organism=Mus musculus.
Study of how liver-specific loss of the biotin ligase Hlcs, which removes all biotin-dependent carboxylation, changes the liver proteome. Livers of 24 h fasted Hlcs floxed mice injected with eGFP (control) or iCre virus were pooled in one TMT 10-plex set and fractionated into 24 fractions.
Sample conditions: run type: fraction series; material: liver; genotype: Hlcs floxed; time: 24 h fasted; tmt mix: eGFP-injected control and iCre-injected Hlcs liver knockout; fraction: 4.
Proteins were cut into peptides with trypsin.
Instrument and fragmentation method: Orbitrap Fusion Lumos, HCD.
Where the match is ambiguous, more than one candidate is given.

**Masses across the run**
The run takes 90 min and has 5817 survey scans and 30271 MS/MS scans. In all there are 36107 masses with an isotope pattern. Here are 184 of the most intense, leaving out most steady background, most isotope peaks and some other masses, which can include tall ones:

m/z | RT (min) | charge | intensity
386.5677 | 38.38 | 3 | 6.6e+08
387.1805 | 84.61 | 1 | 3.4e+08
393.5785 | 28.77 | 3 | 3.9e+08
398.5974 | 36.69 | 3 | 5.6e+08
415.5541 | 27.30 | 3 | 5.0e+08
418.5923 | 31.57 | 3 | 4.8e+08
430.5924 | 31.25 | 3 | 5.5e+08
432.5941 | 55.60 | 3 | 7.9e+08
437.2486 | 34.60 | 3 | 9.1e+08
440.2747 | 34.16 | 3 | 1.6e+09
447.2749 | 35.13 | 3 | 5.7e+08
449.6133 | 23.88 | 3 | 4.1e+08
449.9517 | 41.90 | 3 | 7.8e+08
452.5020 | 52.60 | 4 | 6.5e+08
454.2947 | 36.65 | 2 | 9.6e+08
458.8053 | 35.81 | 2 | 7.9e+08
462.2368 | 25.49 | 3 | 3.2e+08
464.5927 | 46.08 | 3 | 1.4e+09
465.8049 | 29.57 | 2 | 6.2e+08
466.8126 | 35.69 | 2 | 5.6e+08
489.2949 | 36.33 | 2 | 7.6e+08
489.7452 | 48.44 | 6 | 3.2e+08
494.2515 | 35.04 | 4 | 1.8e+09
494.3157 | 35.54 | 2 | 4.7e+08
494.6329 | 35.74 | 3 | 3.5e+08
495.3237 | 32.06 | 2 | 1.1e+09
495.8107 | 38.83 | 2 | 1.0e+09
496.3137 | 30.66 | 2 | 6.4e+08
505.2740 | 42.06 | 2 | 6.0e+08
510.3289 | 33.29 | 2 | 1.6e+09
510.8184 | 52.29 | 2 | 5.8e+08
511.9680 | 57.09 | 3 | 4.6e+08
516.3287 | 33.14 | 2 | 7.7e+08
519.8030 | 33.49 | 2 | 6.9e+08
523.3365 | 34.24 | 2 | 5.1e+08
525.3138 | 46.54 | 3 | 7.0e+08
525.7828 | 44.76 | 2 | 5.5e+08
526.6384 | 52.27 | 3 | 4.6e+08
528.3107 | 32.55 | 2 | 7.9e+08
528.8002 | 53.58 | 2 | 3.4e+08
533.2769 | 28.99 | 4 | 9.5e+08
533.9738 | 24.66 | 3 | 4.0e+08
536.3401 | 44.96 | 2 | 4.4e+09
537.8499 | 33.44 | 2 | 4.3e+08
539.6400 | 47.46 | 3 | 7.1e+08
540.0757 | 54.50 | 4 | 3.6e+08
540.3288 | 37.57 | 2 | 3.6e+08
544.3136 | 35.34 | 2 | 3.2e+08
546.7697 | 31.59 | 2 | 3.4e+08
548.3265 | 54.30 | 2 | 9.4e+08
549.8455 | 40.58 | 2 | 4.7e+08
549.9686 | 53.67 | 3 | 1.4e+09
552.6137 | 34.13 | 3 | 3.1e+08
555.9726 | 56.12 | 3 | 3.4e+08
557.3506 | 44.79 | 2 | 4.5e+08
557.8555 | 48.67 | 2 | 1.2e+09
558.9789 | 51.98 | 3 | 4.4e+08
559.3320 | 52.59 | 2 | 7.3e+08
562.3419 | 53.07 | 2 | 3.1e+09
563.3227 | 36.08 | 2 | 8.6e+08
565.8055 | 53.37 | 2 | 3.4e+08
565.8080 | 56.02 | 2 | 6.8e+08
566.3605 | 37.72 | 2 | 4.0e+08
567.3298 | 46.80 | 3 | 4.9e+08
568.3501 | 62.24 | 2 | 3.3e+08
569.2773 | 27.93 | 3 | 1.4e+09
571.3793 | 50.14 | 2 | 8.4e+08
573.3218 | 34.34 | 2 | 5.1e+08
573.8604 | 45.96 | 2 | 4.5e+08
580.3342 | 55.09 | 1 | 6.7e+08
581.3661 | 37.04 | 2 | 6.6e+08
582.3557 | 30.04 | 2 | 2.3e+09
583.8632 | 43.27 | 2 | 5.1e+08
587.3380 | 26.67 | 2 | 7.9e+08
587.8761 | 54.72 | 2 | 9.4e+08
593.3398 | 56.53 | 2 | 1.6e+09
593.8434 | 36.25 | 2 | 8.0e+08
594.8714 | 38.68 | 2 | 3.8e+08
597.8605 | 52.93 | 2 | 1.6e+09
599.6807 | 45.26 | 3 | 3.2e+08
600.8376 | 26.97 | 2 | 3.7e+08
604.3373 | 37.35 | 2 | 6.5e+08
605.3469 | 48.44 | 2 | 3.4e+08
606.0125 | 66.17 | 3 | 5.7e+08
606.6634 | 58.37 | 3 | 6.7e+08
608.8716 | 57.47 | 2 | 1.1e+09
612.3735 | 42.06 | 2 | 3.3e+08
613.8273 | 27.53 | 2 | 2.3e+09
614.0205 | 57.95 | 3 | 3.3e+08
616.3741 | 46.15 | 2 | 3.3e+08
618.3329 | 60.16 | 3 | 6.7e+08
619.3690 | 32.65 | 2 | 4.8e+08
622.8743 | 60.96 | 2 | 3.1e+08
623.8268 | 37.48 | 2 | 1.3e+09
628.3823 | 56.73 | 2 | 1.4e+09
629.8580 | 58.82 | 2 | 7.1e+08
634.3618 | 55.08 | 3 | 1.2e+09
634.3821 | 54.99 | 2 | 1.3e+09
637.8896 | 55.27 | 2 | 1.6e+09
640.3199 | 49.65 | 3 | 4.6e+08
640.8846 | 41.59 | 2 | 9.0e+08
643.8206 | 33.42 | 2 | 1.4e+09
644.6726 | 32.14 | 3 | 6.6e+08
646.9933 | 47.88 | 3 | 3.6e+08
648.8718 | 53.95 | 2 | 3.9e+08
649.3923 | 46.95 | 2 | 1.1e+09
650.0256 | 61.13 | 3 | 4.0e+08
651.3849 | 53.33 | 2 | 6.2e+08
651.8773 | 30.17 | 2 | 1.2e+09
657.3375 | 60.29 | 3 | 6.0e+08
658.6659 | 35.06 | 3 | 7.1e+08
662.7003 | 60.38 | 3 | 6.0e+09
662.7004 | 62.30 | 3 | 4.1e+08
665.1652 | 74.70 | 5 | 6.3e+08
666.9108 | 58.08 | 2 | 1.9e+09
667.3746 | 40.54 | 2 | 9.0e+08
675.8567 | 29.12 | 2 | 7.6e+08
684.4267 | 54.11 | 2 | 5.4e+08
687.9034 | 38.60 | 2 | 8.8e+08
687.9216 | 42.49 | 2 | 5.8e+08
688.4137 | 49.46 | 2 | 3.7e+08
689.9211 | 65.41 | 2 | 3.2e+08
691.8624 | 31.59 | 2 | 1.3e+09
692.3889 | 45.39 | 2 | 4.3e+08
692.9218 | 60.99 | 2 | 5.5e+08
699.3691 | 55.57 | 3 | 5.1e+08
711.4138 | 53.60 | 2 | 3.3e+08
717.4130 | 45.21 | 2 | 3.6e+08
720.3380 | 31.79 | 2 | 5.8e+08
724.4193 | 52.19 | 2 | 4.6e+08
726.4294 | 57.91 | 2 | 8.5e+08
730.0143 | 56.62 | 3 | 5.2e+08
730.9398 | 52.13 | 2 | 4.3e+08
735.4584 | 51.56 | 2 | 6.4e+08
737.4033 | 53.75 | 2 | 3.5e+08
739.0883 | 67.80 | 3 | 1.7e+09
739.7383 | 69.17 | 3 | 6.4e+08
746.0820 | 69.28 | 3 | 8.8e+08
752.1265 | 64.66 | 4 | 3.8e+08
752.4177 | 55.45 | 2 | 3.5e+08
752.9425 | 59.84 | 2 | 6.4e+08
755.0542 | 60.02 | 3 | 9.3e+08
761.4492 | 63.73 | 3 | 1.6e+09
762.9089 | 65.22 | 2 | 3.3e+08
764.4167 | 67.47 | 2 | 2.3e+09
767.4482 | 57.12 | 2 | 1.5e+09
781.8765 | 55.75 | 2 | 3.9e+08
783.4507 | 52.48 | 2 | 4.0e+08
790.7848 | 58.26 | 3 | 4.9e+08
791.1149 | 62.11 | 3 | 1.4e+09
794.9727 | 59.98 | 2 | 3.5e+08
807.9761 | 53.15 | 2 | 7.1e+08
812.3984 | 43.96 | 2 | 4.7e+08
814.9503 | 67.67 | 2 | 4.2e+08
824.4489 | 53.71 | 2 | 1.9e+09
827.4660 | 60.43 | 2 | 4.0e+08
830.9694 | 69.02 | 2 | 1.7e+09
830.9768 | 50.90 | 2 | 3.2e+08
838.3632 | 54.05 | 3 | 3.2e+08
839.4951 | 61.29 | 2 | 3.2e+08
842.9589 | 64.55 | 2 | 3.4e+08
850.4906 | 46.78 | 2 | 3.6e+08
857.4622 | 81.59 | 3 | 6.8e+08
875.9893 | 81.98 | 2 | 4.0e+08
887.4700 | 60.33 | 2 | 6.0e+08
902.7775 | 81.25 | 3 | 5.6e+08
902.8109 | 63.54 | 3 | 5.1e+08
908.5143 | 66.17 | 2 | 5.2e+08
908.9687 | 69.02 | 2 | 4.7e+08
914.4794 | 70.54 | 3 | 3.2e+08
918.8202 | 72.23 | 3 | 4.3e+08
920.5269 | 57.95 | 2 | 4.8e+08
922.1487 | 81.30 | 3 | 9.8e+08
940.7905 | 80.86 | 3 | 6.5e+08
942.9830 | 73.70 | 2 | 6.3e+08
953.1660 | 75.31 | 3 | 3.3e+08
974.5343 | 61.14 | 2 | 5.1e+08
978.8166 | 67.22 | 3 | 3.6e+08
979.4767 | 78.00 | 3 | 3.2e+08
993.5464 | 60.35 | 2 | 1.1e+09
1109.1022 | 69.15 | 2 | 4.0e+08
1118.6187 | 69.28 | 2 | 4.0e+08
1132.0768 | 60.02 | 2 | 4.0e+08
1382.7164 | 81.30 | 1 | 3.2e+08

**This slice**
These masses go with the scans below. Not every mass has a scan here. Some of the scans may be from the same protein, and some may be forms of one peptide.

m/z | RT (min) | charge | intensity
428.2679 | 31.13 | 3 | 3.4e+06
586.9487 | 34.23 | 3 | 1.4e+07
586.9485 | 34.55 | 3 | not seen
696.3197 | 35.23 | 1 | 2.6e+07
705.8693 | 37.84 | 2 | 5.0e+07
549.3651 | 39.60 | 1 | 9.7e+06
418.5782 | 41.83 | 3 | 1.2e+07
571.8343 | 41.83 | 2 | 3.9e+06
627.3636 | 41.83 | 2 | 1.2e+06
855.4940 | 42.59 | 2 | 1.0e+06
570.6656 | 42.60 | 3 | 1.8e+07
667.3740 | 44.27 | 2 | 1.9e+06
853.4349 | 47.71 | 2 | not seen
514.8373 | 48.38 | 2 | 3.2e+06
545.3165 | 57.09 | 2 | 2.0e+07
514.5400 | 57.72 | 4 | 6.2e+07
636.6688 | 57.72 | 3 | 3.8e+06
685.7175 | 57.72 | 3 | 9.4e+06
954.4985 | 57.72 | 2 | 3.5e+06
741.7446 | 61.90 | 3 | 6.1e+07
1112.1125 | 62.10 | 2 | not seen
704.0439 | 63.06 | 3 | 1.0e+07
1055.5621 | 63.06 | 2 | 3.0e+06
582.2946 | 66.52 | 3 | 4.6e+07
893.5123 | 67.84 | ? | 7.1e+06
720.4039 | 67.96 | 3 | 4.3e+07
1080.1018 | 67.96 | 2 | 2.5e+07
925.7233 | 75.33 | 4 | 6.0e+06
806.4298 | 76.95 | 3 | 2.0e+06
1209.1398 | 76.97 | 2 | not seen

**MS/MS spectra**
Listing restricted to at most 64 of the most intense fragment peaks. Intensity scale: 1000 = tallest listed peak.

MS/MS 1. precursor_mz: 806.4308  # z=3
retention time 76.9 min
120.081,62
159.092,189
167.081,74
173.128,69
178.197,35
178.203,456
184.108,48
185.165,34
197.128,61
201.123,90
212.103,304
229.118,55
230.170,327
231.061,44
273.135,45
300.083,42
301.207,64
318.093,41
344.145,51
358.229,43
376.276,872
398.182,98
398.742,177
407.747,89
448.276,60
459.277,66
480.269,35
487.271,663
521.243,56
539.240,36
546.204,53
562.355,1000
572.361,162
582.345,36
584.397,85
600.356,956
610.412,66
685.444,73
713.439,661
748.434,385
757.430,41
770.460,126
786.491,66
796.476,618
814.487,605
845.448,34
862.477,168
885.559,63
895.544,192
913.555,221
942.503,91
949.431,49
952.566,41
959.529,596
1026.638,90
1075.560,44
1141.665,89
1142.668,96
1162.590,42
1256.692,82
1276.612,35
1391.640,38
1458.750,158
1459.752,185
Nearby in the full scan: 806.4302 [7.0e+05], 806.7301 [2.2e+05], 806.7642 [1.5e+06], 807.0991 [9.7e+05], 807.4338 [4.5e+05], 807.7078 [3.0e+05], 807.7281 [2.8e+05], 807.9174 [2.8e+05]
Ions assigned: y1 = 376.28 | y2 = 562.36 | y3 = 748.43 | y4 = 862.48 | y5 = 959.53 | y5^2+ = 480.27 | y8 = 1276.61 | y9 = 1391.64 | b1 = 301.21 | b2 = 358.23 | b3 = 487.27 | b4 = 600.36 | b5 = 713.44 | b6 = 814.49 | b7 = 913.56 | b8 = 1026.64 | b9 = 1141.67 | b10 = 1256.69 | b12 = 1458.75 | y4-NH3 = 845.45 | y5-NH3 = 942.50 | b4-H2O = 582.35 | b6-H2O = 796.48 | b7-H2O = 895.54 | a3 = 459.28 | a4 = 572.36 | a5 = 685.44 | a6 = 786.49 | a7 = 885.56 | TV-CO internal = 173.13 | PN-CO internal = 184.11 | TV internal = 201.12 | PN internal = 212.10 | LD internal = 229.12 | DD internal = 231.06 | DDS-H2O internal = 300.08 | DDS internal = 318.09 | LDD internal = 344.15 | PNW internal = 398.18 | imm. W = 159.09 | intact tag = 230.17 | b9 iso1 = 1142.67 | b12 iso1 = 1459.75
What it could be:
1) (tmt)-AGEIITVLDDSDPNWWK(tmt) 0.99
Source protein: Signal transducing adapter molecule 1 (Stam, P70297)

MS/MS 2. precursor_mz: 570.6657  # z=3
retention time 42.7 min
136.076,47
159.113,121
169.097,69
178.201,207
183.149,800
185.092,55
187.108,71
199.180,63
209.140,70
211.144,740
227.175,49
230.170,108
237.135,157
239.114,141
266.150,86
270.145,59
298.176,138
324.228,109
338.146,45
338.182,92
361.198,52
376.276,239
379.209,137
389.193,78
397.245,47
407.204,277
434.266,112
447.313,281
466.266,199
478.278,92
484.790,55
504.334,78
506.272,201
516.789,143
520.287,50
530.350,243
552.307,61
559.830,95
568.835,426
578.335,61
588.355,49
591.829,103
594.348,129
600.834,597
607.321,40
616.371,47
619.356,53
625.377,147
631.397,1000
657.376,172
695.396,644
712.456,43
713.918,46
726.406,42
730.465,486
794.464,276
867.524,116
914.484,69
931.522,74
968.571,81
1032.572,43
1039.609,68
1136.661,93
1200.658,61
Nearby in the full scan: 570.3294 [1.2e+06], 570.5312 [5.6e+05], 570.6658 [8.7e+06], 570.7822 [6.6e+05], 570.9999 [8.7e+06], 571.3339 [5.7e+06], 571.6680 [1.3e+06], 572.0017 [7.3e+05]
Ions assigned: y1 = 376.28 | y2 = 447.31 | y3 = 594.35 | y4 = 695.40 | y5 = 794.46 | y6 = 931.52 | y6^2+ = 466.27 | y7 = 1032.57 | y7^2+ = 516.79 | y8^2+ = 552.31 | y9 = 1200.66 | y9^2+ = 600.83 | y10^2+ = 657.38 | y11^2+ = 713.92 | b2 = 187.11 | b4 = 397.25 | y3-CH4SO = 530.35 | y4-CH4SO = 631.40 | y5-CH4SO = 730.47 | y6-CH4SO = 867.52 | y6-CH4SO^2+ = 434.27 | y7-CH4SO = 968.57 | y7-CH4SO^2+ = 484.79 | y8-CH4SO = 1039.61 | y9-CH4SO = 1136.66 | y9-CH4SO^2+ = 568.84 | y9-H2O^2+ = 591.83 | y10-CH4SO^2+ = 625.38 | b2-H2O = 169.10 | b3-H2O = 266.15 | a2 = 159.11 | PAT internal = 270.15 | SPL internal = 298.18 | PLL internal = 324.23 | THV internal = 338.18 | PATH internal = 407.20 | PATHV internal = 506.27 | PATHVT internal = 607.32 | intact tag = 230.17
What it could be:
1) VSPLLPATHVTM(ox)AK(tmt) 0.99
Source protein: Isoleucine--tRNA ligase, mitochondrial (Iars2, Q8BIJ6)

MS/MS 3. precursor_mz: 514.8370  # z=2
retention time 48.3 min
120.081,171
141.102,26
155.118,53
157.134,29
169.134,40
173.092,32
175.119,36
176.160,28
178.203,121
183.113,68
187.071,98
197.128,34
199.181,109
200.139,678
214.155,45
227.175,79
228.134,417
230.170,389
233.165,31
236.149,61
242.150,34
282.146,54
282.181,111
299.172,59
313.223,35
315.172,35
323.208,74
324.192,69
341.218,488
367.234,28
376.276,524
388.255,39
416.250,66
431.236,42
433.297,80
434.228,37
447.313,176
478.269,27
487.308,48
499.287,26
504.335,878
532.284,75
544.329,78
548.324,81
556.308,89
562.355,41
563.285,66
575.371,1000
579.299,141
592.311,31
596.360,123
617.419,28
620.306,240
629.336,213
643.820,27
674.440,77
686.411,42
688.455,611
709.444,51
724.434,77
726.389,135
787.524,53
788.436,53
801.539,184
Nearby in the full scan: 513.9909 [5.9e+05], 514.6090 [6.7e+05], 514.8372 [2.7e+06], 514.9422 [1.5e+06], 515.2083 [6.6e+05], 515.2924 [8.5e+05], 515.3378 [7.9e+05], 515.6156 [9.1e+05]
Ions assigned: y1 = 376.28 | y2 = 447.31 | y3 = 504.34 | y4 = 575.37 | y5 = 688.46 | y6 = 801.54 | b2 = 228.13 | b3 = 341.22 | y3-NH3 = 487.31 | b3-H2O = 323.21 | b3-NH3 = 324.19 | a2 = 200.14 | a3 = 313.22 | LL-CO internal = 199.18 | LL internal = 227.18 | LAG internal = 242.15 | intact tag = 230.17
What it could be:
1) NLLLAGAK(tmt) 0.99
Source protein: Rabankyrin-5 (Ankfy1, Q810B6)

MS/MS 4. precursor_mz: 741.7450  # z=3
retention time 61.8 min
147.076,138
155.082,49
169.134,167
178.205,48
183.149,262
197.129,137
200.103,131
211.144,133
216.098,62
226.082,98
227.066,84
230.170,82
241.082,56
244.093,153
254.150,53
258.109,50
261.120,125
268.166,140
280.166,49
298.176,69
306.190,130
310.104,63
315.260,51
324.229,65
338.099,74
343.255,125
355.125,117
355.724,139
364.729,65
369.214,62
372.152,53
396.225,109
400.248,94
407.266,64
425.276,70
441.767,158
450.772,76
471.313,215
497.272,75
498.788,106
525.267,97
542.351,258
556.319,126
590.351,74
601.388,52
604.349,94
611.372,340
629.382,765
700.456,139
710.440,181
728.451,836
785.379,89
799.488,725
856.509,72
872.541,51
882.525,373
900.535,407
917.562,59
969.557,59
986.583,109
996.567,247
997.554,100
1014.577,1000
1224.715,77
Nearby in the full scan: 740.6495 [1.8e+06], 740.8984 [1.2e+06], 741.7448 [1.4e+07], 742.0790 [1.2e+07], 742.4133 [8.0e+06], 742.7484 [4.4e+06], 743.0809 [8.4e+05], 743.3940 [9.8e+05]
Ions assigned: y1 = 147.08 | y2 = 261.12 | y7 = 785.38 | b1 = 343.26 | b2 = 471.31 | b3 = 542.35 | b4 = 629.38 | b5 = 728.45 | b6 = 799.49 | b7 = 900.54 | b8 = 1014.58 | b10 = 1224.72 | y2-NH3 = 244.09 | y3-H2O = 372.15 | b4-H2O = 611.37 | b5-H2O = 710.44 | b7-H2O = 882.53 | b8-H2O = 996.57 | b8-NH3 = 997.55 | a1 = 315.26 | a4 = 601.39 | a5 = 700.46 | a7 = 872.54 | a8 = 986.58 | PV-CO internal = 169.13 | PI-CO internal = 183.15 | PV internal = 197.13 | QA internal = 200.10 | PI internal = 211.14 | TN internal = 216.10 | QE internal = 258.11 | PVA internal = 268.17 | TPV-H2O internal = 280.17 | TPV internal = 298.18 | PII internal = 324.23 | TPVA internal = 369.21 | PVAQ internal = 396.23 | PIIT internal = 425.28 | PVAQE internal = 525.27 | intact tag = 230.17
What it could be:
1) (tmt)-IQASVATNPIITPVAQENQ 0.99
Source protein: Apolipoprotein E (Apoe, P08226)

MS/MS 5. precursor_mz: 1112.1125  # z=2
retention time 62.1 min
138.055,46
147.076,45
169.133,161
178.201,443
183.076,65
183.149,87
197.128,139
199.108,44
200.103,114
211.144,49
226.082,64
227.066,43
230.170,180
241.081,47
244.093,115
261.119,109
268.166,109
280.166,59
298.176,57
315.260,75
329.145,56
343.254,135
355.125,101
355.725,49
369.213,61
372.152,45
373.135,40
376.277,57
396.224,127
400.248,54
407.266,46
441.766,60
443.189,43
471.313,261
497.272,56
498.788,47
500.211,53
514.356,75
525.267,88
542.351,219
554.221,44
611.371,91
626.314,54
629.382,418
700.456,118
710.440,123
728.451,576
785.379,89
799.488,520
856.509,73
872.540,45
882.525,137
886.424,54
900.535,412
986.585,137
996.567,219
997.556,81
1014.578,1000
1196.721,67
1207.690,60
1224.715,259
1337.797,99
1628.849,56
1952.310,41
Same neutral mass as scan 4, at another charge and at about the same time. Shared peaks include scan 4's b5, b6, b7, b8, b10, y1, y2 and y7.
Ions assigned: y1 = 147.08 | y2 = 261.12 | y7 = 785.38 | y8 = 886.42 | b1 = 343.25 | b2 = 471.31 | b3 = 542.35 | b4 = 629.38 | b5 = 728.45 | b6 = 799.49 | b7 = 900.54 | b8 = 1014.58 | b10 = 1224.72 | b11 = 1337.80 | y2-NH3 = 244.09 | y3-H2O = 372.15 | y3-NH3 = 373.14 | y4-H2O = 500.21 | b4-H2O = 611.37 | b5-H2O = 710.44 | b7-H2O = 882.53 | b8-H2O = 996.57 | b8-NH3 = 997.56 | b10-NH3 = 1207.69 | a1 = 315.26 | a3 = 514.36 | a5 = 700.46 | a7 = 872.54 | a8 = 986.59 | a10 = 1196.72 | PV-CO internal = 169.13 | PI-CO internal = 183.15 | PV internal = 197.13 | TP internal = 199.11 | QA internal = 200.10 | PI internal = 211.14 | PVA internal = 268.17 | TPV-H2O internal = 280.17 | TPV internal = 298.18 | AQE internal = 329.15 | TPVA internal = 369.21 | PVAQ internal = 396.22 | AQEN internal = 443.19 | PVAQE internal = 525.27 | intact tag = 230.17
What it could be:
1) (tmt)-IQASVATNPIITPVAQENQ 0.99
Source protein: Apolipoprotein E (Apoe, P08226)

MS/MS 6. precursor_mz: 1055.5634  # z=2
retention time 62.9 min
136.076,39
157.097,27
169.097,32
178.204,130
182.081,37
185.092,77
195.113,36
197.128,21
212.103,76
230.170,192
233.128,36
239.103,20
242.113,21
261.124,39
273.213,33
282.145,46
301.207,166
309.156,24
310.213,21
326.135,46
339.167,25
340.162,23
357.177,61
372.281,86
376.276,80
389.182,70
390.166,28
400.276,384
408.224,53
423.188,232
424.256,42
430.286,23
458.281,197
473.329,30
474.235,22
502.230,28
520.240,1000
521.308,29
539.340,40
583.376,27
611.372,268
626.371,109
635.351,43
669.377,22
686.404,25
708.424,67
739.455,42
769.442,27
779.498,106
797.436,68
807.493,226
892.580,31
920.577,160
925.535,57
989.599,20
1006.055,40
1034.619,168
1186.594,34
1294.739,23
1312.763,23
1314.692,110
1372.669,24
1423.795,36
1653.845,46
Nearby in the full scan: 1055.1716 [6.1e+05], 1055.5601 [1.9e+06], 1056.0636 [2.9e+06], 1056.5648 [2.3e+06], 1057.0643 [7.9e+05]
Ions assigned: y1 = 182.08 | y2 = 239.10 | y3 = 326.14 | y4 = 423.19 | y5 = 520.24 | b1 = 301.21 | b2 = 400.28 | b4 = 611.37 | b5 = 708.42 | b6 = 807.49 | b7 = 920.58 | b8 = 1034.62 | b10 = 1294.74 | y5-H2O = 502.23 | a1 = 273.21 | a2 = 372.28 | a4 = 583.38 | a6 = 779.50 | a7 = 892.58 | PS-CO internal = 157.10 | PA internal = 169.10 | PS internal = 185.09 | PP internal = 195.11 | VP internal = 197.13 | PN internal = 212.10 | PY-CO internal = 233.13 | PSG internal = 242.11 | PY internal = 261.12 | PPS internal = 282.15 | PNP internal = 309.16 | PVI internal = 310.21 | PPSG internal = 339.17 | PYQ internal = 389.18 | VPNP internal = 408.22 | NPVI internal = 424.26 | PNPVI internal = 521.31 | PNPVIN internal = 635.35 | imm. Y = 136.08 | intact tag = 230.17
What it could be:
1) (tmt)-AVPNPVINPYQPAPPSGY 0.99
Source protein: Polyadenylate-binding protein 1 (Pabpc1, P29341)

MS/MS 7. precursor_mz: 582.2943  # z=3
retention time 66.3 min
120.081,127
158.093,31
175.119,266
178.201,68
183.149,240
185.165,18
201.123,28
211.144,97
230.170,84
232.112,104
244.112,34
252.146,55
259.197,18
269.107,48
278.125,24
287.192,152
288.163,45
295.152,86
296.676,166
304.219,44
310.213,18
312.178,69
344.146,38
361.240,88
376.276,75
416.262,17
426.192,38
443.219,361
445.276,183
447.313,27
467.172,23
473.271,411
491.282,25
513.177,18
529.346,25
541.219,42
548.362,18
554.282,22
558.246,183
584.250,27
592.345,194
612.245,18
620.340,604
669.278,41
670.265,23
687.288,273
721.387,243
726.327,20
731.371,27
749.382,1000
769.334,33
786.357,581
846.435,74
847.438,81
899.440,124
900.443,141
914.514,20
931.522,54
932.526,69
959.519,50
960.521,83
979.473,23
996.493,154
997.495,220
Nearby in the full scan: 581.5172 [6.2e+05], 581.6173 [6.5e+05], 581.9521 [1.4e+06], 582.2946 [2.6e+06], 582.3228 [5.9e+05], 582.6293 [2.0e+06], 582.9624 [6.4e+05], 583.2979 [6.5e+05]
Ions assigned: y1 = 175.12 | y2 = 312.18 | y3 = 443.22 | y4 = 558.25 | y5 = 687.29 | y5^2+ = 344.15 | y6 = 786.36 | y7 = 899.44 | y8 = 996.49 | b1 = 287.19 | b2 = 473.27 | b3 = 620.34 | b4 = 749.38 | b5 = 846.44 | b6 = 959.52 | y1-NH3 = 158.09 | y2-NH3 = 295.15 | y3-NH3 = 426.19 | y4-NH3 = 541.22 | y5-H2O = 669.28 | y5-NH3 = 670.27 | y6-NH3 = 769.33 | y8-NH3 = 979.47 | b4-H2O = 731.37 | a1 = 259.20 | a2 = 445.28 | a3 = 592.35 | a4 = 721.39 | a6 = 931.52 | PI-CO internal = 183.15 | PI internal = 211.14 | MH internal = 269.11 | PIV internal = 310.21 | EDMH internal = 513.18 | PIVED internal = 554.28 | imm. F = 120.08 | intact tag = 230.17 | y7 iso1 = 900.44
What it could be:
1) (tmt)-GWFEPIVEDMHR 0.99
Source protein: Apolipoprotein E (Apoe, P08226)

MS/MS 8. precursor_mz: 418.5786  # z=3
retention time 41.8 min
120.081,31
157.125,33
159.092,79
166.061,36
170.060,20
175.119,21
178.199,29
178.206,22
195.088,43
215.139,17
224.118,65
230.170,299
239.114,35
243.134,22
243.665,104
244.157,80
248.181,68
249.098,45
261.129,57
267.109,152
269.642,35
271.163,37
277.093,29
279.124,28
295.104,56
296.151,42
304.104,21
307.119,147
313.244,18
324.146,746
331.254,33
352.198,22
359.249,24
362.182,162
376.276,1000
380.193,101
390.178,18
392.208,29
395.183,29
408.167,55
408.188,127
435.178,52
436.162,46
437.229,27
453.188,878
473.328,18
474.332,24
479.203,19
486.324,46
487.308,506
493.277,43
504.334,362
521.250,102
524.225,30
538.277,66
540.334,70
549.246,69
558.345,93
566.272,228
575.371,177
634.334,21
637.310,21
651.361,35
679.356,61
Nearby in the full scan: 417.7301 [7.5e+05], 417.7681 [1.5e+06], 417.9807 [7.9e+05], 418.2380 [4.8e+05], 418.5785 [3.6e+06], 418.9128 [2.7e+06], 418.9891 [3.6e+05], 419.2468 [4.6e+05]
Ions assigned: y1 = 376.28 | y2 = 504.33 | y3 = 575.37 | b2 = 324.15 | b3 = 453.19 | b4 = 566.27 | b5 = 679.36 | y1-NH3 = 359.25 | y2-H2O = 486.32 | y2-NH3 = 487.31 | y2-NH3^2+ = 244.16 | y3-NH3 = 558.35 | b3-H2O = 435.18 | a2 = 296.15 | a4 = 538.28 | a5 = 651.36 | EL-CO internal = 215.14 | HE-CO internal = 239.11 | EL internal = 243.13 | HE-H2O internal = 249.10 | HE internal = 267.11 | HEL-H2O internal = 362.18 | HEL internal = 380.19 | HELL internal = 493.28 | imm. W = 159.09 | intact tag = 230.17
What it could be:
1) WHELLAQK(tmt) 0.99
Source protein: Acid ceramidase (Asah1, Q9WV54)

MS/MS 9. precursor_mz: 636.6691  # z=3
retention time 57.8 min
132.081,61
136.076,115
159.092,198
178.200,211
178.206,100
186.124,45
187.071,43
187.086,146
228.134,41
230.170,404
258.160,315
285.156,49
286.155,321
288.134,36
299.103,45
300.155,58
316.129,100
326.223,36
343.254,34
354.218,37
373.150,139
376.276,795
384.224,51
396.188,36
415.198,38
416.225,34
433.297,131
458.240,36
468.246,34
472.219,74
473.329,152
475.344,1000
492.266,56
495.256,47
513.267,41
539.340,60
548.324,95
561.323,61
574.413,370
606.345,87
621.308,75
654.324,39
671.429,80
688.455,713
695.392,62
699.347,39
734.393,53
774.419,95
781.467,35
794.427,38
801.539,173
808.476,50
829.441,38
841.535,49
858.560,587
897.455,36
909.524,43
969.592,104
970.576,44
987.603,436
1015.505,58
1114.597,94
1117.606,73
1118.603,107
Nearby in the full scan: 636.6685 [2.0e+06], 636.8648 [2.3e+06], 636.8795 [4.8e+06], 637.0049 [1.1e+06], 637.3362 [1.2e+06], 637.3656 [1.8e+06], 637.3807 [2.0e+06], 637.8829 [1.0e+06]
Ions assigned: y1 = 376.28 | y2 = 433.30 | y3 = 548.32 | y5 = 774.42 | b3 = 606.35 | b6-H2O = 829.44 | imm. W = 159.09 | intact tag = 230.17
What it could be:
1) (tmt)-TFQPGSWTPEDGK(tmt) 0.90
Source protein: NADH dehydrogenase [ubiquinone] 1 alpha subcomplex assembly factor 2 (Ndufaf2, Q59J78)

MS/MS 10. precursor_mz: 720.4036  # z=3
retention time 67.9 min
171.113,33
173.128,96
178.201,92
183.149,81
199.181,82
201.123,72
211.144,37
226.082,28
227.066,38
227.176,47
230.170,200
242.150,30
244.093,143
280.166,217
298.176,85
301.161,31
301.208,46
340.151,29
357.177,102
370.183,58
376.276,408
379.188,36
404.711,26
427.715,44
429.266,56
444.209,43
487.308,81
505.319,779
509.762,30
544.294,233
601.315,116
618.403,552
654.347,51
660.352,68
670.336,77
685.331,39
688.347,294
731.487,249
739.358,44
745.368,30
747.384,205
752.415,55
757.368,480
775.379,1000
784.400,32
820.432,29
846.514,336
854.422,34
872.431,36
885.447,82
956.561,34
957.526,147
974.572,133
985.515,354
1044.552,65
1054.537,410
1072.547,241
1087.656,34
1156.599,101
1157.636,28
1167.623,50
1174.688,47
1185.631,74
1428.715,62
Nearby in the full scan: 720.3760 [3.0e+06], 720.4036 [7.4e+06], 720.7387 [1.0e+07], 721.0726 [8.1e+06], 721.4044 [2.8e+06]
Ions assigned: y1 = 376.28 | y2 = 505.32 | y3 = 618.40 | y4 = 731.49 | y5 = 846.51 | y6 = 974.57 | y7 = 1087.66 | y8 = 1174.69 | b1 = 301.21 | b2 = 429.27 | b3 = 544.29 | b4 = 601.32 | b5 = 688.35 | b6 = 775.38 | b7 = 872.43 | b8 = 985.52 | b9 = 1072.55 | b10 = 1185.63 | b12 = 1428.72 | y2-H2O = 487.31 | y6-H2O = 956.56 | b5-H2O = 670.34 | b6-H2O = 757.37 | b7-H2O = 854.42 | b9-H2O = 1054.54 | b10-H2O = 1167.62 | a5 = 660.35 | a6 = 747.38 | a8 = 957.53 | a9 = 1044.55 | a10 = 1157.64 | LS-CO internal = 173.13 | PL-CO internal = 183.15 | LI-CO internal = 199.18 | LS internal = 201.12 | PL internal = 211.14 | LI internal = 227.18 | LQ internal = 242.15 | QD internal = 244.09 | SPL-H2O internal = 280.17 | SPL internal = 298.18 | LQD internal = 357.18 | SLQD internal = 444.21 | PLSLQD internal = 654.35 | intact tag = 230.17
What it could be:
1) (tmt)-AQDGSSPLSLQDLIEK(tmt) 0.99
Source protein: Protein transport protein Sec31A (Sec31a, Q3UPL0)

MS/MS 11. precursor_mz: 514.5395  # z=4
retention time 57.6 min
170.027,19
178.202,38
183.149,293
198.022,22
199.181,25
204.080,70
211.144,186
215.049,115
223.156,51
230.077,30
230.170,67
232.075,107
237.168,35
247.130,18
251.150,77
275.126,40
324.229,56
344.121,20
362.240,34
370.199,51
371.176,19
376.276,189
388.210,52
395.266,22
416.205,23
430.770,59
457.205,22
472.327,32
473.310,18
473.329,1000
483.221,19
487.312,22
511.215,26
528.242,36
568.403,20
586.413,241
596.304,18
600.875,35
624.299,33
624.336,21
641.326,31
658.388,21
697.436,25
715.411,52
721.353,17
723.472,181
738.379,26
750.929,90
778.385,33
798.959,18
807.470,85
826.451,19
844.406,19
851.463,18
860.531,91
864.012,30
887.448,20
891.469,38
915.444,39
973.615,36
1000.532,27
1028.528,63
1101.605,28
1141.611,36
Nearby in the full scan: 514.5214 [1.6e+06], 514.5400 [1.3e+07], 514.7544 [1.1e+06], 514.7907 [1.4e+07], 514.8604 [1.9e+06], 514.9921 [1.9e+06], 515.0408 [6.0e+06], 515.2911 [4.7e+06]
Ions assigned: y1 = 376.28 | y2 = 473.33 | y2^2+ = 237.17 | y3 = 586.41 | y4 = 723.47 | y4^2+ = 362.24 | y5 = 860.53 | y5^2+ = 430.77 | y6 = 973.62 | y6^2+ = 487.31 | y8^2+ = 600.88 | y9^2+ = 658.39 | y10^2+ = 715.41 | y11^2+ = 750.93 | y12^2+ = 807.47 | y13^2+ = 864.01 | b2 = 232.08 | y3-H2O = 568.40 | y12-NH3^2+ = 798.96 | a2 = 204.08 | PL-CO internal = 183.15 | PL internal = 211.14 | LH-CO internal = 223.16 | ND internal = 230.08 | HH-CO internal = 247.13 | LH internal = 251.15 | HH internal = 275.13 | PLL internal = 324.23 | NDN internal = 344.12 | C(cam)PL internal = 371.18 | LHH internal = 388.21 | PLLA internal = 395.27 | NDNI internal = 457.21 | PLLAND internal = 624.34 | intact tag = 230.17
What it could be:
1) AC(cam)PLLANDNILHHLPK(tmt) 0.99
Source protein: Arylacetamide deacetylase (Aadac, Q99PG0)

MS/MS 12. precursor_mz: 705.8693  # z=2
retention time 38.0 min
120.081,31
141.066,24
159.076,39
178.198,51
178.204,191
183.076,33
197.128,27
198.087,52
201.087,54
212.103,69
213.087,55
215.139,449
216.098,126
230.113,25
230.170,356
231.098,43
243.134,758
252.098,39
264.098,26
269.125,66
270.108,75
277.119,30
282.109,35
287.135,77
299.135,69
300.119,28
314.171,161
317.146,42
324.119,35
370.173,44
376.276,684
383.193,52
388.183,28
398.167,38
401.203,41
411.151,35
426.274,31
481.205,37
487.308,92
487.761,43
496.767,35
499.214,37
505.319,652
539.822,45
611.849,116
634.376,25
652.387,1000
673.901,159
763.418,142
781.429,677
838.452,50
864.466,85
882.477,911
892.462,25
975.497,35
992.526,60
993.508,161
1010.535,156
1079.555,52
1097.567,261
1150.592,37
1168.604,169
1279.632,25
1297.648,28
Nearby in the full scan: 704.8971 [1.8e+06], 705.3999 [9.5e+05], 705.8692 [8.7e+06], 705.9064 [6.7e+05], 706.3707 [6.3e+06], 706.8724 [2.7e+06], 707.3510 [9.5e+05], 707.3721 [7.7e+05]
Ions assigned: y1 = 376.28 | y2 = 505.32 | y3 = 652.39 | y4 = 781.43 | y5 = 882.48 | y6 = 1010.54 | y7 = 1097.57 | y8 = 1168.60 | y9 = 1297.65 | b2 = 243.13 | b3 = 314.17 | b4 = 401.20 | y2-H2O = 487.31 | y3-H2O = 634.38 | y4-H2O = 763.42 | y5-H2O = 864.47 | y6-H2O = 992.53 | y6-NH3 = 993.51 | y6-H2O^2+ = 496.77 | y7-H2O = 1079.56 | y8-H2O = 1150.59 | y9-H2O = 1279.63 | b4-H2O = 383.19 | a2 = 215.14 | AS-H2O internal = 141.07 | AS internal = 159.08 | EA-H2O internal = 183.08 | SQ-H2O internal = 198.09 | EA internal = 201.09 | QT-H2O internal = 212.10 | TE-H2O internal = 213.09 | SQ internal = 216.10 | QT internal = 230.11 | TE internal = 231.10 | ASQ-H2O internal = 269.13 | EF internal = 277.12 | ASQ internal = 287.14 | SQT-H2O internal = 299.14 | SQT internal = 317.15 | ASQT internal = 388.18 | imm. F = 120.08 | intact tag = 230.17
What it could be:
1) IEASQTEFEK(tmt) 0.99
Source protein: Protein transport protein Sec31A (Sec31a, Q3UPL0)

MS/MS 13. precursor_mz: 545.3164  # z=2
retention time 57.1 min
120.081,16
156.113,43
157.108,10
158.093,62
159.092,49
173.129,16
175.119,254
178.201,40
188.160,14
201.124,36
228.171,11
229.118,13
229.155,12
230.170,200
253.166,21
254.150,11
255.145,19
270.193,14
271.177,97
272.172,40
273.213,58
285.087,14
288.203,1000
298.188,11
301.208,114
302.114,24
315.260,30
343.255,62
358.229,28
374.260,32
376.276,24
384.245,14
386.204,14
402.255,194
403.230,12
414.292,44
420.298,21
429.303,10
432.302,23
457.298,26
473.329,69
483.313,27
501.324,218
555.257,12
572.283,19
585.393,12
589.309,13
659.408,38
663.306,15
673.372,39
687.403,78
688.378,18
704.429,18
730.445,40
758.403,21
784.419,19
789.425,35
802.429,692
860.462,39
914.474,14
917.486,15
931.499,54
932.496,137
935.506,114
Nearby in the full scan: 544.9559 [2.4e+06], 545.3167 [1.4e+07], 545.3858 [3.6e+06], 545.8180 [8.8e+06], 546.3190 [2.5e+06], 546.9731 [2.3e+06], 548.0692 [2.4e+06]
Ions assigned: y1 = 175.12 | y2 = 288.20 | y3 = 403.23 | y4 = 589.31 | y5 = 688.38 | y6 = 789.43 | b1 = 301.21 | b2 = 402.26 | b3 = 501.32 | b4 = 687.40 | b5 = 802.43 | y1-H2O = 157.11 | y1-NH3 = 158.09 | y2-H2O = 270.19 | y2-NH3 = 271.18 | y3-NH3 = 386.20 | y4-NH3 = 572.28 | b2-H2O = 384.25 | b3-H2O = 483.31 | b5-H2O = 784.42 | a1 = 273.21 | a2 = 374.26 | a3 = 473.33 | a4 = 659.41 | TV-CO internal = 173.13 | TV internal = 201.12 | DL internal = 229.12 | WD internal = 302.11 | imm. W = 159.09 | intact tag = 230.17
What it could be:
1) (tmt)-ATVWDLR 0.99
Source protein: Protein transport protein Sec31A (Sec31a, Q3UPL0)

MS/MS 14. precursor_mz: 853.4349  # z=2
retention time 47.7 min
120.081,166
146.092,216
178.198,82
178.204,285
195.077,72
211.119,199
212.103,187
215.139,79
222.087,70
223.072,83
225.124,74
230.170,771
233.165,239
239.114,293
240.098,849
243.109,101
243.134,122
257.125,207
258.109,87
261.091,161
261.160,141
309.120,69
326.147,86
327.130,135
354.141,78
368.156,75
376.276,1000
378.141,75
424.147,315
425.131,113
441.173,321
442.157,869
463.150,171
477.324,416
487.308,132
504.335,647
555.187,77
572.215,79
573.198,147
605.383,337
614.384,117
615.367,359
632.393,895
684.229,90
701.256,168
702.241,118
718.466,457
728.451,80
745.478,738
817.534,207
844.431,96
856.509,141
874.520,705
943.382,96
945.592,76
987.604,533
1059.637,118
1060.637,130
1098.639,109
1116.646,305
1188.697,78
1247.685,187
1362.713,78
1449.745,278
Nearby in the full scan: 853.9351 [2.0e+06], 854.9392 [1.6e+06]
Ions assigned: y1 = 376.28 | y2 = 504.34 | y3 = 632.39 | y4 = 745.48 | y5 = 874.52 | y6 = 987.60 | y7 = 1116.65 | y8 = 1247.69 | y9 = 1362.71 | y10 = 1449.75 | b2 = 257.13 | y2-NH3 = 487.31 | y3-H2O = 614.38 | y3-NH3 = 615.37 | y4-NH3 = 728.45 | y5-H2O = 856.51 | y7-H2O = 1098.64 | b2-H2O = 239.11 | b2-NH3 = 240.10 | b3-H2O = 326.15 | b3-NH3 = 327.13 | b4-H2O = 441.17 | b4-NH3 = 442.16 | b5-H2O = 572.22 | b5-NH3 = 573.20 | b6-H2O = 701.26 | b6-NH3 = 702.24 | b8-H2O = 943.38 | precursor-H2O^2+ = 844.43 | EL-CO internal = 215.14 | EL-H2O internal = 225.12 | EL internal = 243.13 | ME internal = 261.09 | SDME internal = 463.15 | intact tag = 230.17
What it could be:
1) QQSDMELEIQQK(tmt) 0.99
Source protein: Isoleucine--tRNA ligase, mitochondrial (Iars2, Q8BIJ6)

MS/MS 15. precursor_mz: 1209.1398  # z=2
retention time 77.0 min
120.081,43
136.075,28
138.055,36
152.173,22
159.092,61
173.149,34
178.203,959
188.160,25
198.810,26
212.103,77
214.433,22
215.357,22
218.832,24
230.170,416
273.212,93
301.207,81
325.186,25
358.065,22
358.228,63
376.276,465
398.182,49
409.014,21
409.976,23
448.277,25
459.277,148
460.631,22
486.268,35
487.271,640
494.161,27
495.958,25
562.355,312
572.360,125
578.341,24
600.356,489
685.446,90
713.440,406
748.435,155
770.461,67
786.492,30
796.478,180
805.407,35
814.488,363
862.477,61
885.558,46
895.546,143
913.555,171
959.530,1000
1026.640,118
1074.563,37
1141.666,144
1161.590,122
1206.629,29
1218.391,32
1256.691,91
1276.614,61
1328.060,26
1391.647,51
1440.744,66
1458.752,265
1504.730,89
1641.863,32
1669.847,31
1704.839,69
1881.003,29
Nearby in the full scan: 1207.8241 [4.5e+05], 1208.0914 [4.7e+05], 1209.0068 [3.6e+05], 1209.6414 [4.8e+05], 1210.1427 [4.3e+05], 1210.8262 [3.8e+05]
The same neutral mass as scan 1, in a different charge state and at about the same time. The peaks in common include that scan's b12, y1, y2, y3, y4, y5, y8 and y9.
Ions assigned: y1 = 376.28 | y2 = 562.36 | y3 = 748.44 | y4 = 862.48 | y5 = 959.53 | y6 = 1074.56 | y7 = 1161.59 | y8 = 1276.61 | y9 = 1391.65 | y10 = 1504.73 | y12 = 1704.84 | b1 = 301.21 | b2 = 358.23 | b3 = 487.27 | b4 = 600.36 | b5 = 713.44 | b6 = 814.49 | b7 = 913.56 | b8 = 1026.64 | b9 = 1141.67 | b10 = 1256.69 | b12 = 1458.75 | b14 = 1669.85 | b6-H2O = 796.48 | b7-H2O = 895.55 | b12-H2O = 1440.74 | a1 = 273.21 | a3 = 459.28 | a4 = 572.36 | a5 = 685.45 | a6 = 786.49 | a7 = 885.56 | a14 = 1641.86 | PN internal = 212.10 | PNW internal = 398.18 | imm. W = 159.09 | intact tag = 230.17
What it could be:
1) (tmt)-AGEIITVLDDSDPNWWK(tmt) 0.99
Source protein: Signal transducing adapter molecule 1 (Stam, P70297)

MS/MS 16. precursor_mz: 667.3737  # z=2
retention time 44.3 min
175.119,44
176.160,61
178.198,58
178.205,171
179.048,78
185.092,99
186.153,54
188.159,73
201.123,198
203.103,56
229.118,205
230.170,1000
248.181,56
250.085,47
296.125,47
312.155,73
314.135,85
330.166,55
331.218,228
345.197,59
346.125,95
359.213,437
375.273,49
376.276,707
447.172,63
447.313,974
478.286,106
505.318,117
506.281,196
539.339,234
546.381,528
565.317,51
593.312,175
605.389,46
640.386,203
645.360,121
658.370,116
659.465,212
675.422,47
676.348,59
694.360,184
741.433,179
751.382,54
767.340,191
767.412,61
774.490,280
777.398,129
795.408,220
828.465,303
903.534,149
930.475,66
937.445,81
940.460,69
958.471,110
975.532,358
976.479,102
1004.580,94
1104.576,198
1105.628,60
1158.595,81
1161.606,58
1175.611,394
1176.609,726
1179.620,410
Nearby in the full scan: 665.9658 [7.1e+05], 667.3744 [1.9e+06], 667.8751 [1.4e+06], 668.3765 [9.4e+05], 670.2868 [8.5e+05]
Ions assigned: y1 = 376.28 | y2 = 539.34 | y3 = 640.39 | y4 = 741.43 | y5 = 828.47 | y6 = 975.53 | b1 = 359.21 | b2 = 506.28 | b3 = 593.31 | b4 = 694.36 | b5 = 795.41 | b6 = 958.47 | b4-H2O = 676.35 | b5-H2O = 777.40 | b6-H2O = 940.46 | a1 = 331.22 | a2 = 478.29 | a3 = 565.32 | a5 = 767.41 | a6 = 930.48 | precursor-H2O^2+ = 658.37 | intact tag = 230.17
What it could be:
1) (tmt)-EFSTTYK(tmt) 0.99
Source protein: Spectrin alpha chain, erythrocytic 1 (Spta1, P08032)

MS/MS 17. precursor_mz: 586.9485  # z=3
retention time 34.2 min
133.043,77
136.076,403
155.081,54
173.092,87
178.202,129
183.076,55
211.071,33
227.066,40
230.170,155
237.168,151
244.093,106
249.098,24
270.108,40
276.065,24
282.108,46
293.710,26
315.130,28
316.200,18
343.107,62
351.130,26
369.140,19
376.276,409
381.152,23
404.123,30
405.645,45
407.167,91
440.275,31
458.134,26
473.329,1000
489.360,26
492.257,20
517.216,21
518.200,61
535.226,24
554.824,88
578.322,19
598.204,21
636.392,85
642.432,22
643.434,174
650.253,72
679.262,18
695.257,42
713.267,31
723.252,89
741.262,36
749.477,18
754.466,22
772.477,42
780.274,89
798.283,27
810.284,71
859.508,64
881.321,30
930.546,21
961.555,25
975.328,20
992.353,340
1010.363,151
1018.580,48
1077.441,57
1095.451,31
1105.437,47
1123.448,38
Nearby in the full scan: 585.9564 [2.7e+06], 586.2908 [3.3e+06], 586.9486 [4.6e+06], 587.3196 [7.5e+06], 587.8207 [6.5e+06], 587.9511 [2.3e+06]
Ions assigned: y1 = 376.28 | y2 = 473.33 | y2^2+ = 237.17 | y3 = 636.39 | y4 = 749.48 | y6 = 961.56 | y7 = 1018.58 | y8^2+ = 578.32 | b6 = 741.26 | b7 = 798.28 | b9 = 1010.36 | b10 = 1123.45 | b2-H2O = 183.08 | b3-H2O = 343.11 | b4-H2O = 458.13 | b6-H2O = 723.25 | b7-H2O = 780.27 | b9-H2O = 992.35 | b10-H2O = 1105.44 | a2 = 173.09 | a6 = 713.27 | a10 = 1095.45 | GP internal = 155.08 | DQ internal = 244.09 | GPD internal = 270.11 | C(cam)D internal = 276.07 | DQH internal = 381.15 | C(cam)DQ internal = 404.12 | HGPD internal = 407.17 | imm. C(cam) = 133.04 | imm. Y = 136.08 | intact tag = 230.17
What it could be:
1) EAC(cam)DQHGPDIYPK(tmt) 0.99
Source protein: Oxygen-dependent coproporphyrinogen-III oxidase, mitochondrial (Cpox, P36552)

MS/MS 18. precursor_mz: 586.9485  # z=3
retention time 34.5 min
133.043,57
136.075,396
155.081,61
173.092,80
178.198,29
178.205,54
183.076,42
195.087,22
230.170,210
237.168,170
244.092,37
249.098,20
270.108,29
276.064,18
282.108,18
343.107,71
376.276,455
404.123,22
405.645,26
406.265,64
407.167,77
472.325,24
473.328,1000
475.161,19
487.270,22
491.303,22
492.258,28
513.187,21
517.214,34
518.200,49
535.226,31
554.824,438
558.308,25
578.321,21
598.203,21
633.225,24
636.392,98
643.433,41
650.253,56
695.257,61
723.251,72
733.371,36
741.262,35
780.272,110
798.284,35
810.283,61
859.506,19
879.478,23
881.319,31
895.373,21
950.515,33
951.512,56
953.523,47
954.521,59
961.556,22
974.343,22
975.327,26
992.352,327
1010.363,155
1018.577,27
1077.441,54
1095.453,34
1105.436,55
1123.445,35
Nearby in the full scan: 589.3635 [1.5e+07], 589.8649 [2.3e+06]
The same precursor as scan 17 and at about the same time. Recurring here: scan 17's b10, y1, y2, y2^2+, y3, y6, y7 and y8^2+.
Ions assigned: y1 = 376.28 | y2 = 473.33 | y2^2+ = 237.17 | y3 = 636.39 | y6 = 961.56 | y7 = 1018.58 | y8^2+ = 578.32 | b6 = 741.26 | b7 = 798.28 | b9 = 1010.36 | b10 = 1123.45 | b2-H2O = 183.08 | b3-H2O = 343.11 | b6-H2O = 723.25 | b7-H2O = 780.27 | b9-H2O = 992.35 | b10-H2O = 1105.44 | a2 = 173.09 | a10 = 1095.45 | GP internal = 155.08 | HG internal = 195.09 | DQ internal = 244.09 | GPD internal = 270.11 | C(cam)D internal = 276.06 | C(cam)DQ internal = 404.12 | HGPD internal = 407.17 | AC(cam)DQ internal = 475.16 | imm. C(cam) = 133.04 | imm. Y = 136.08 | intact tag = 230.17
What it could be:
1) EAC(cam)DQHGPDIYPK(tmt) 0.99
Source protein: Oxygen-dependent coproporphyrinogen-III oxidase, mitochondrial (Cpox, P36552)

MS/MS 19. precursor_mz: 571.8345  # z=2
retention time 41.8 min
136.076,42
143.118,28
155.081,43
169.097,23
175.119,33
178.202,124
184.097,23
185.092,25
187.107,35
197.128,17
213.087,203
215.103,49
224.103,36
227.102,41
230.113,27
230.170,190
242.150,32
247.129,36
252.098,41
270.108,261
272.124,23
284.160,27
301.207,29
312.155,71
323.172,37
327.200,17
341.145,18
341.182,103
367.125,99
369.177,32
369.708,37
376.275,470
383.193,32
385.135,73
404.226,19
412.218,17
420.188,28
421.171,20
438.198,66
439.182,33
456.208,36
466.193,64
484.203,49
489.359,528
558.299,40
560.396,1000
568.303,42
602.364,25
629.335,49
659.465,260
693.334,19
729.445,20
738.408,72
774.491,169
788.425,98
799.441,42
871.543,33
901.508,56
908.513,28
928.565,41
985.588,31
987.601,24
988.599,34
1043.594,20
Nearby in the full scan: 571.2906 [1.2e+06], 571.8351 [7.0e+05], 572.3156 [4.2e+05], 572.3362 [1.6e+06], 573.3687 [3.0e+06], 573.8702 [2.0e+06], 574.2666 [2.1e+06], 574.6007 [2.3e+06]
Ions assigned: y1 = 376.28 | y2 = 489.36 | y3 = 560.40 | y4 = 659.47 | y5 = 774.49 | y6 = 871.54 | y7 = 928.57 | y8 = 1043.59 | b2 = 215.10 | b3 = 272.12 | b4 = 369.18 | b5 = 484.20 | b5-H2O = 466.19 | a2 = 187.11 | a4 = 341.18 | a5 = 456.21 | GP internal = 155.08 | PD-CO internal = 185.09 | PD internal = 213.09 | DGP internal = 270.11 | PDV internal = 312.16 | PDVA internal = 383.19 | DGPD internal = 385.14 | intact tag = 230.17
What it could be:
1) VDGPDVALK(tmt) 0.99
Source protein: Protein transport protein Sec31A (Sec31a, Q3UPL0)

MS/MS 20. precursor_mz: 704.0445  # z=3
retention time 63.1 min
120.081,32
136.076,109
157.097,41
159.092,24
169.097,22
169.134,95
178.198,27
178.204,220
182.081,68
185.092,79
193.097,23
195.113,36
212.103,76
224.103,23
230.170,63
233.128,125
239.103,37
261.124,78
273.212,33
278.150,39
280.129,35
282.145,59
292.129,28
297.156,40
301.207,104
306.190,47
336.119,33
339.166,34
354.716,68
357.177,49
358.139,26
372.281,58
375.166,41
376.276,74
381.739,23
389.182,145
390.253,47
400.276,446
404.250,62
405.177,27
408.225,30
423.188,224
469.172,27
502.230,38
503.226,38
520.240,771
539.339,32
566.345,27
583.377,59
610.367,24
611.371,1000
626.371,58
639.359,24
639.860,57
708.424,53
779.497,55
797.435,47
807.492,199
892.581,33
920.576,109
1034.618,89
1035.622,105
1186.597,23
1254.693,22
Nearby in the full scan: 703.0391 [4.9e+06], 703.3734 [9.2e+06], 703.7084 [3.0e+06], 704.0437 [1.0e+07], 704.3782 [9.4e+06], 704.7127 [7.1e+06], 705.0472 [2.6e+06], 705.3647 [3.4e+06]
Same neutral mass as scan 6, at another charge and at about the same time. Recurring here: scan 6's b5, b6, b7, b8, y1, y2, y4 and y5.
Ions assigned: y1 = 182.08 | y2 = 239.10 | y4 = 423.19 | y5 = 520.24 | b1 = 301.21 | b2 = 400.28 | b4 = 611.37 | b5 = 708.42 | b6 = 807.49 | b7 = 920.58 | b8 = 1034.62 | y4-H2O = 405.18 | y5-H2O = 502.23 | a1 = 273.21 | a2 = 372.28 | a4 = 583.38 | a6 = 779.50 | a7 = 892.58 | PS-CO internal = 157.10 | PA internal = 169.10 | PS internal = 185.09 | PP internal = 195.11 | PN internal = 212.10 | PY-CO internal = 233.13 | PY internal = 261.12 | PPS internal = 282.15 | YQ internal = 292.13 | QPA internal = 297.16 | PPSG internal = 339.17 | NPY internal = 375.17 | PYQ internal = 389.18 | VPNP internal = 408.23 | NPYQ internal = 503.23 | imm. Y = 136.08 | intact tag = 230.17 | b8 iso1 = 1035.62
What it could be:
1) (tmt)-AVPNPVINPYQPAPPSGY 0.99
Source protein: Polyadenylate-binding protein 1 (Pabpc1, P29341)

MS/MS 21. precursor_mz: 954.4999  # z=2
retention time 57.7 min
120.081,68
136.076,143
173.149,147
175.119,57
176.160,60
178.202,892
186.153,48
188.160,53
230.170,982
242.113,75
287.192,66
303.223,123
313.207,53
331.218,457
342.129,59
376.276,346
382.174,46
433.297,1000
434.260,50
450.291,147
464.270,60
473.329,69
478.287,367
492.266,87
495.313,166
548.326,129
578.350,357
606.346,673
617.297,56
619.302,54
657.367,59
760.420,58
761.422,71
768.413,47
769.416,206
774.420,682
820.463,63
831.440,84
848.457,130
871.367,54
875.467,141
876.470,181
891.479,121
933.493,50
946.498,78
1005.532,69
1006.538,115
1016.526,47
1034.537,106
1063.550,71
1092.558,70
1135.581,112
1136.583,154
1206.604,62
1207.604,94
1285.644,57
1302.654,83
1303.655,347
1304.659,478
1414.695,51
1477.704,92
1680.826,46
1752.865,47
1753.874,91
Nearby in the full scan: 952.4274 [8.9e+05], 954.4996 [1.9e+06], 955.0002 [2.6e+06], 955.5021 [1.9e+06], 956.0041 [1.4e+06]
The same neutral mass as scan 9, in a different charge state and at about the same time. Recurring here: scan 9's b3, y1, y2, y3 and y5.
Ions assigned: y1 = 376.28 | y2 = 433.30 | y3 = 548.33 | y5 = 774.42 | y6 = 875.47 | y10 = 1302.65 | b1 = 331.22 | b2 = 478.29 | b3 = 606.35 | b5 = 760.42 | a1 = 303.22 | a2 = 450.29 | a3 = 578.35 | PGS internal = 242.11 | PED internal = 342.13 | imm. F = 120.08 | intact tag = 230.17
What it could be:
1) (tmt)-TFQPGSWTPEDGK(tmt) 0.98
Source protein: NADH dehydrogenase [ubiquinone] 1 alpha subcomplex assembly factor 2 (Ndufaf2, Q59J78)

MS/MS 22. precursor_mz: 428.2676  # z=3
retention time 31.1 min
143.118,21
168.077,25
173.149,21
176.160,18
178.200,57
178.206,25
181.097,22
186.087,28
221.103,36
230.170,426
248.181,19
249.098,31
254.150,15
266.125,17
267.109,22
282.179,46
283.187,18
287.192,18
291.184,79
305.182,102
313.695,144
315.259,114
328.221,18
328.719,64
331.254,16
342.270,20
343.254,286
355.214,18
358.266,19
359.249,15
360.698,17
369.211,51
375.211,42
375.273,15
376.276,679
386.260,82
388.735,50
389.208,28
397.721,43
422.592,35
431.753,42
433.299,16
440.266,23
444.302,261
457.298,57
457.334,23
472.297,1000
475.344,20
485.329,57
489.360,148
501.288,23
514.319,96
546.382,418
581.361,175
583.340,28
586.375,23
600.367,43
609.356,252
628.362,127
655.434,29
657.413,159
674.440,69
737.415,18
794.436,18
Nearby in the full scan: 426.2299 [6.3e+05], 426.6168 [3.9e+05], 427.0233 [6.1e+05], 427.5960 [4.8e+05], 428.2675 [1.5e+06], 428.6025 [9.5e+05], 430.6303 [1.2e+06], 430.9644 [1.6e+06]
Ions assigned: y1 = 376.28 | y2 = 489.36 | y3 = 546.38 | y4 = 674.44 | b1 = 343.25 | b2 = 472.30 | b3 = 609.36 | b3^2+ = 305.18 | b4 = 737.42 | b4^2+ = 369.21 | b5 = 794.44 | b5^2+ = 397.72 | y1-H2O = 358.27 | y1-NH3 = 359.25 | y4-NH3 = 657.41 | b4-NH3^2+ = 360.70 | b5-NH3^2+ = 389.21 | a1 = 315.26 | a2 = 444.30 | a3 = 581.36 | precursor-NH3^3+ = 422.59 | QG internal = 186.09 | EH-H2O internal = 249.10 | HQ internal = 266.13 | EH internal = 267.11 | intact tag = 230.17
What it could be:
1) (tmt)-LEHQGIK(tmt) 0.99
Source protein: Vacuolar protein sorting-associated protein 26B (Vps26b, Q8C0E2)

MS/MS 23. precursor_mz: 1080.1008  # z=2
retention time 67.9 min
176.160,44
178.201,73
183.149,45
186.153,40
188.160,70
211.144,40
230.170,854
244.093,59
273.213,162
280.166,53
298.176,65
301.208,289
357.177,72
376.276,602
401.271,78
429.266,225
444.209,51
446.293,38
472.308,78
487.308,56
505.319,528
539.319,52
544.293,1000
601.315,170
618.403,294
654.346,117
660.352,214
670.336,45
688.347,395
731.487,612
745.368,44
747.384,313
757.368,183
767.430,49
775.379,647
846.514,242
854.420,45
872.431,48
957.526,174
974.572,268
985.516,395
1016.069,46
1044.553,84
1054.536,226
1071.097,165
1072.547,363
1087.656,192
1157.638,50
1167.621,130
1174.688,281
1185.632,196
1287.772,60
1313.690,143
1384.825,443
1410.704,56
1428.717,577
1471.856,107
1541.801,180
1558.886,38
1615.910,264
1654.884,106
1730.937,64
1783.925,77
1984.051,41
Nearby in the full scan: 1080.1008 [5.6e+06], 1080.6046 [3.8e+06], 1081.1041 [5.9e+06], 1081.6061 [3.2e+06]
Same neutral mass as scan 10, at another charge and at about the same time. Recurring here: that scan's y1, y2, y3, y4, y5, y6, y7 and y8.
Ions assigned: y1 = 376.28 | y2 = 505.32 | y3 = 618.40 | y4 = 731.49 | y5 = 846.51 | y6 = 974.57 | y7 = 1087.66 | y8 = 1174.69 | y9 = 1287.77 | y10 = 1384.83 | y11 = 1471.86 | y12 = 1558.89 | y13 = 1615.91 | y14 = 1730.94 | b1 = 301.21 | b2 = 429.27 | b3 = 544.29 | b4 = 601.32 | b5 = 688.35 | b6 = 775.38 | b7 = 872.43 | b8 = 985.52 | b9 = 1072.55 | b10 = 1185.63 | b11 = 1313.69 | b12 = 1428.72 | b13 = 1541.80 | b14 = 1654.88 | b15 = 1783.93 | y2-H2O = 487.31 | b5-H2O = 670.34 | b6-H2O = 757.37 | b7-H2O = 854.42 | b9-H2O = 1054.54 | b10-H2O = 1167.62 | b12-H2O = 1410.70 | a1 = 273.21 | a2 = 401.27 | a5 = 660.35 | a6 = 747.38 | a8 = 957.53 | a9 = 1044.55 | a10 = 1157.64 | precursor-H2O^2+ = 1071.10 | PL-CO internal = 183.15 | PL internal = 211.14 | QD internal = 244.09 | SPL-H2O internal = 280.17 | SPL internal = 298.18 | LQD internal = 357.18 | SLQD internal = 444.21 | PLSLQ internal = 539.32 | PLSLQD internal = 654.35 | intact tag = 230.17
What it could be:
1) (tmt)-AQDGSSPLSLQDLIEK(tmt) 0.99
Source protein: Protein transport protein Sec31A (Sec31a, Q3UPL0)

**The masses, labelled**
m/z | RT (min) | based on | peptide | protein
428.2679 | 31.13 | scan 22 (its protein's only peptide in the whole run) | (tmt)-LEHQGIK(tmt) | Vps26b (rests on one peptide)
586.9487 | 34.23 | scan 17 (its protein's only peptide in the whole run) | EAC(cam)DQHGPDIYPK(tmt) | Cpox (rests on one peptide)
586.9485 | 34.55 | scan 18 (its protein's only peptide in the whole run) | EAC(cam)DQHGPDIYPK(tmt) | Cpox (rests on one peptide)
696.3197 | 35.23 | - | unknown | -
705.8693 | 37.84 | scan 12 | IEASQTEFEK(tmt) | Sec31a
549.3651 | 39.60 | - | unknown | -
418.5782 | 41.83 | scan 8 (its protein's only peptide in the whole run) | WHELLAQK(tmt) | Asah1 (rests on one peptide)
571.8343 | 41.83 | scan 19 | VDGPDVALK(tmt) | Sec31a
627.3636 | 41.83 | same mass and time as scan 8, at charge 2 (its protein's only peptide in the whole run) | WHELLAQK(tmt) | Asah1 (rests on one peptide)
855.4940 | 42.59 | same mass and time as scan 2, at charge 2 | VSPLLPATHVTM(ox)AK(tmt) | Iars2
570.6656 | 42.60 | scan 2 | VSPLLPATHVTM(ox)AK(tmt) | Iars2
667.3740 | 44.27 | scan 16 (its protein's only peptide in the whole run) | (tmt)-EFSTTYK(tmt) | Spta1 (rests on one peptide)
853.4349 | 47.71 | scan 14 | QQSDMELEIQQK(tmt) | Iars2
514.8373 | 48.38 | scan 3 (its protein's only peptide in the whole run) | NLLLAGAK(tmt) | Ankfy1 (rests on one peptide)
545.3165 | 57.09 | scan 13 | (tmt)-ATVWDLR | Sec31a
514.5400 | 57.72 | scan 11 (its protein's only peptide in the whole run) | AC(cam)PLLANDNILHHLPK(tmt) | Aadac (rests on one peptide)
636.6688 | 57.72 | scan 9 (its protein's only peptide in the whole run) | (tmt)-TFQPGSWTPEDGK(tmt) | Ndufaf2 (rests on one peptide)
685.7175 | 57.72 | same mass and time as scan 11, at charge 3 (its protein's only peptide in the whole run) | AC(cam)PLLANDNILHHLPK(tmt) | Aadac (rests on one peptide)
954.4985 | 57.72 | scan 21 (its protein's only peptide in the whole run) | (tmt)-TFQPGSWTPEDGK(tmt) | Ndufaf2 (rests on one peptide)
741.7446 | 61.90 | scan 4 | (tmt)-IQASVATNPIITPVAQENQ | Apoe
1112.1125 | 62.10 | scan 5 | (tmt)-IQASVATNPIITPVAQENQ | Apoe
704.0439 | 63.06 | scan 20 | (tmt)-AVPNPVINPYQPAPPSGY | Pabpc1
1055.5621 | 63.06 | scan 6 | (tmt)-AVPNPVINPYQPAPPSGY | Pabpc1
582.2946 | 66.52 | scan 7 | (tmt)-GWFEPIVEDMHR | Apoe
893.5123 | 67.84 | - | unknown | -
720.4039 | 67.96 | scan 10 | (tmt)-AQDGSSPLSLQDLIEK(tmt) | Sec31a
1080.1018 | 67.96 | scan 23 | (tmt)-AQDGSSPLSLQDLIEK(tmt) | Sec31a
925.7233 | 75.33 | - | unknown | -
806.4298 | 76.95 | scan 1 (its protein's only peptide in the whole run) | (tmt)-AGEIITVLDDSDPNWWK(tmt) | Stam (rests on one peptide)
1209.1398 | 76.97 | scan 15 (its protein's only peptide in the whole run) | (tmt)-AGEIITVLDDSDPNWWK(tmt) | Stam (rests on one peptide)

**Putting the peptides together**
- Scans 2 and 14: 2 peptides of Isoleucine--tRNA ligase, mitochondrial (Iars2, Q8BIJ6). These scans cover residues 79-90 and 373-386 of its 1012 residues.
- Scans 4, 5 and 7: 2 peptides of Apolipoprotein E (Apoe, P08226). These scans cover residues 273-284 and 293-311 of its 311 residues.
- Scans 10, 12, 13, 19 and 23: 4 peptides of Protein transport protein Sec31A (Sec31a, Q3UPL0). These scans cover residues 193-199, 461-470, 510-518 and 707-722 of its 1230 residues.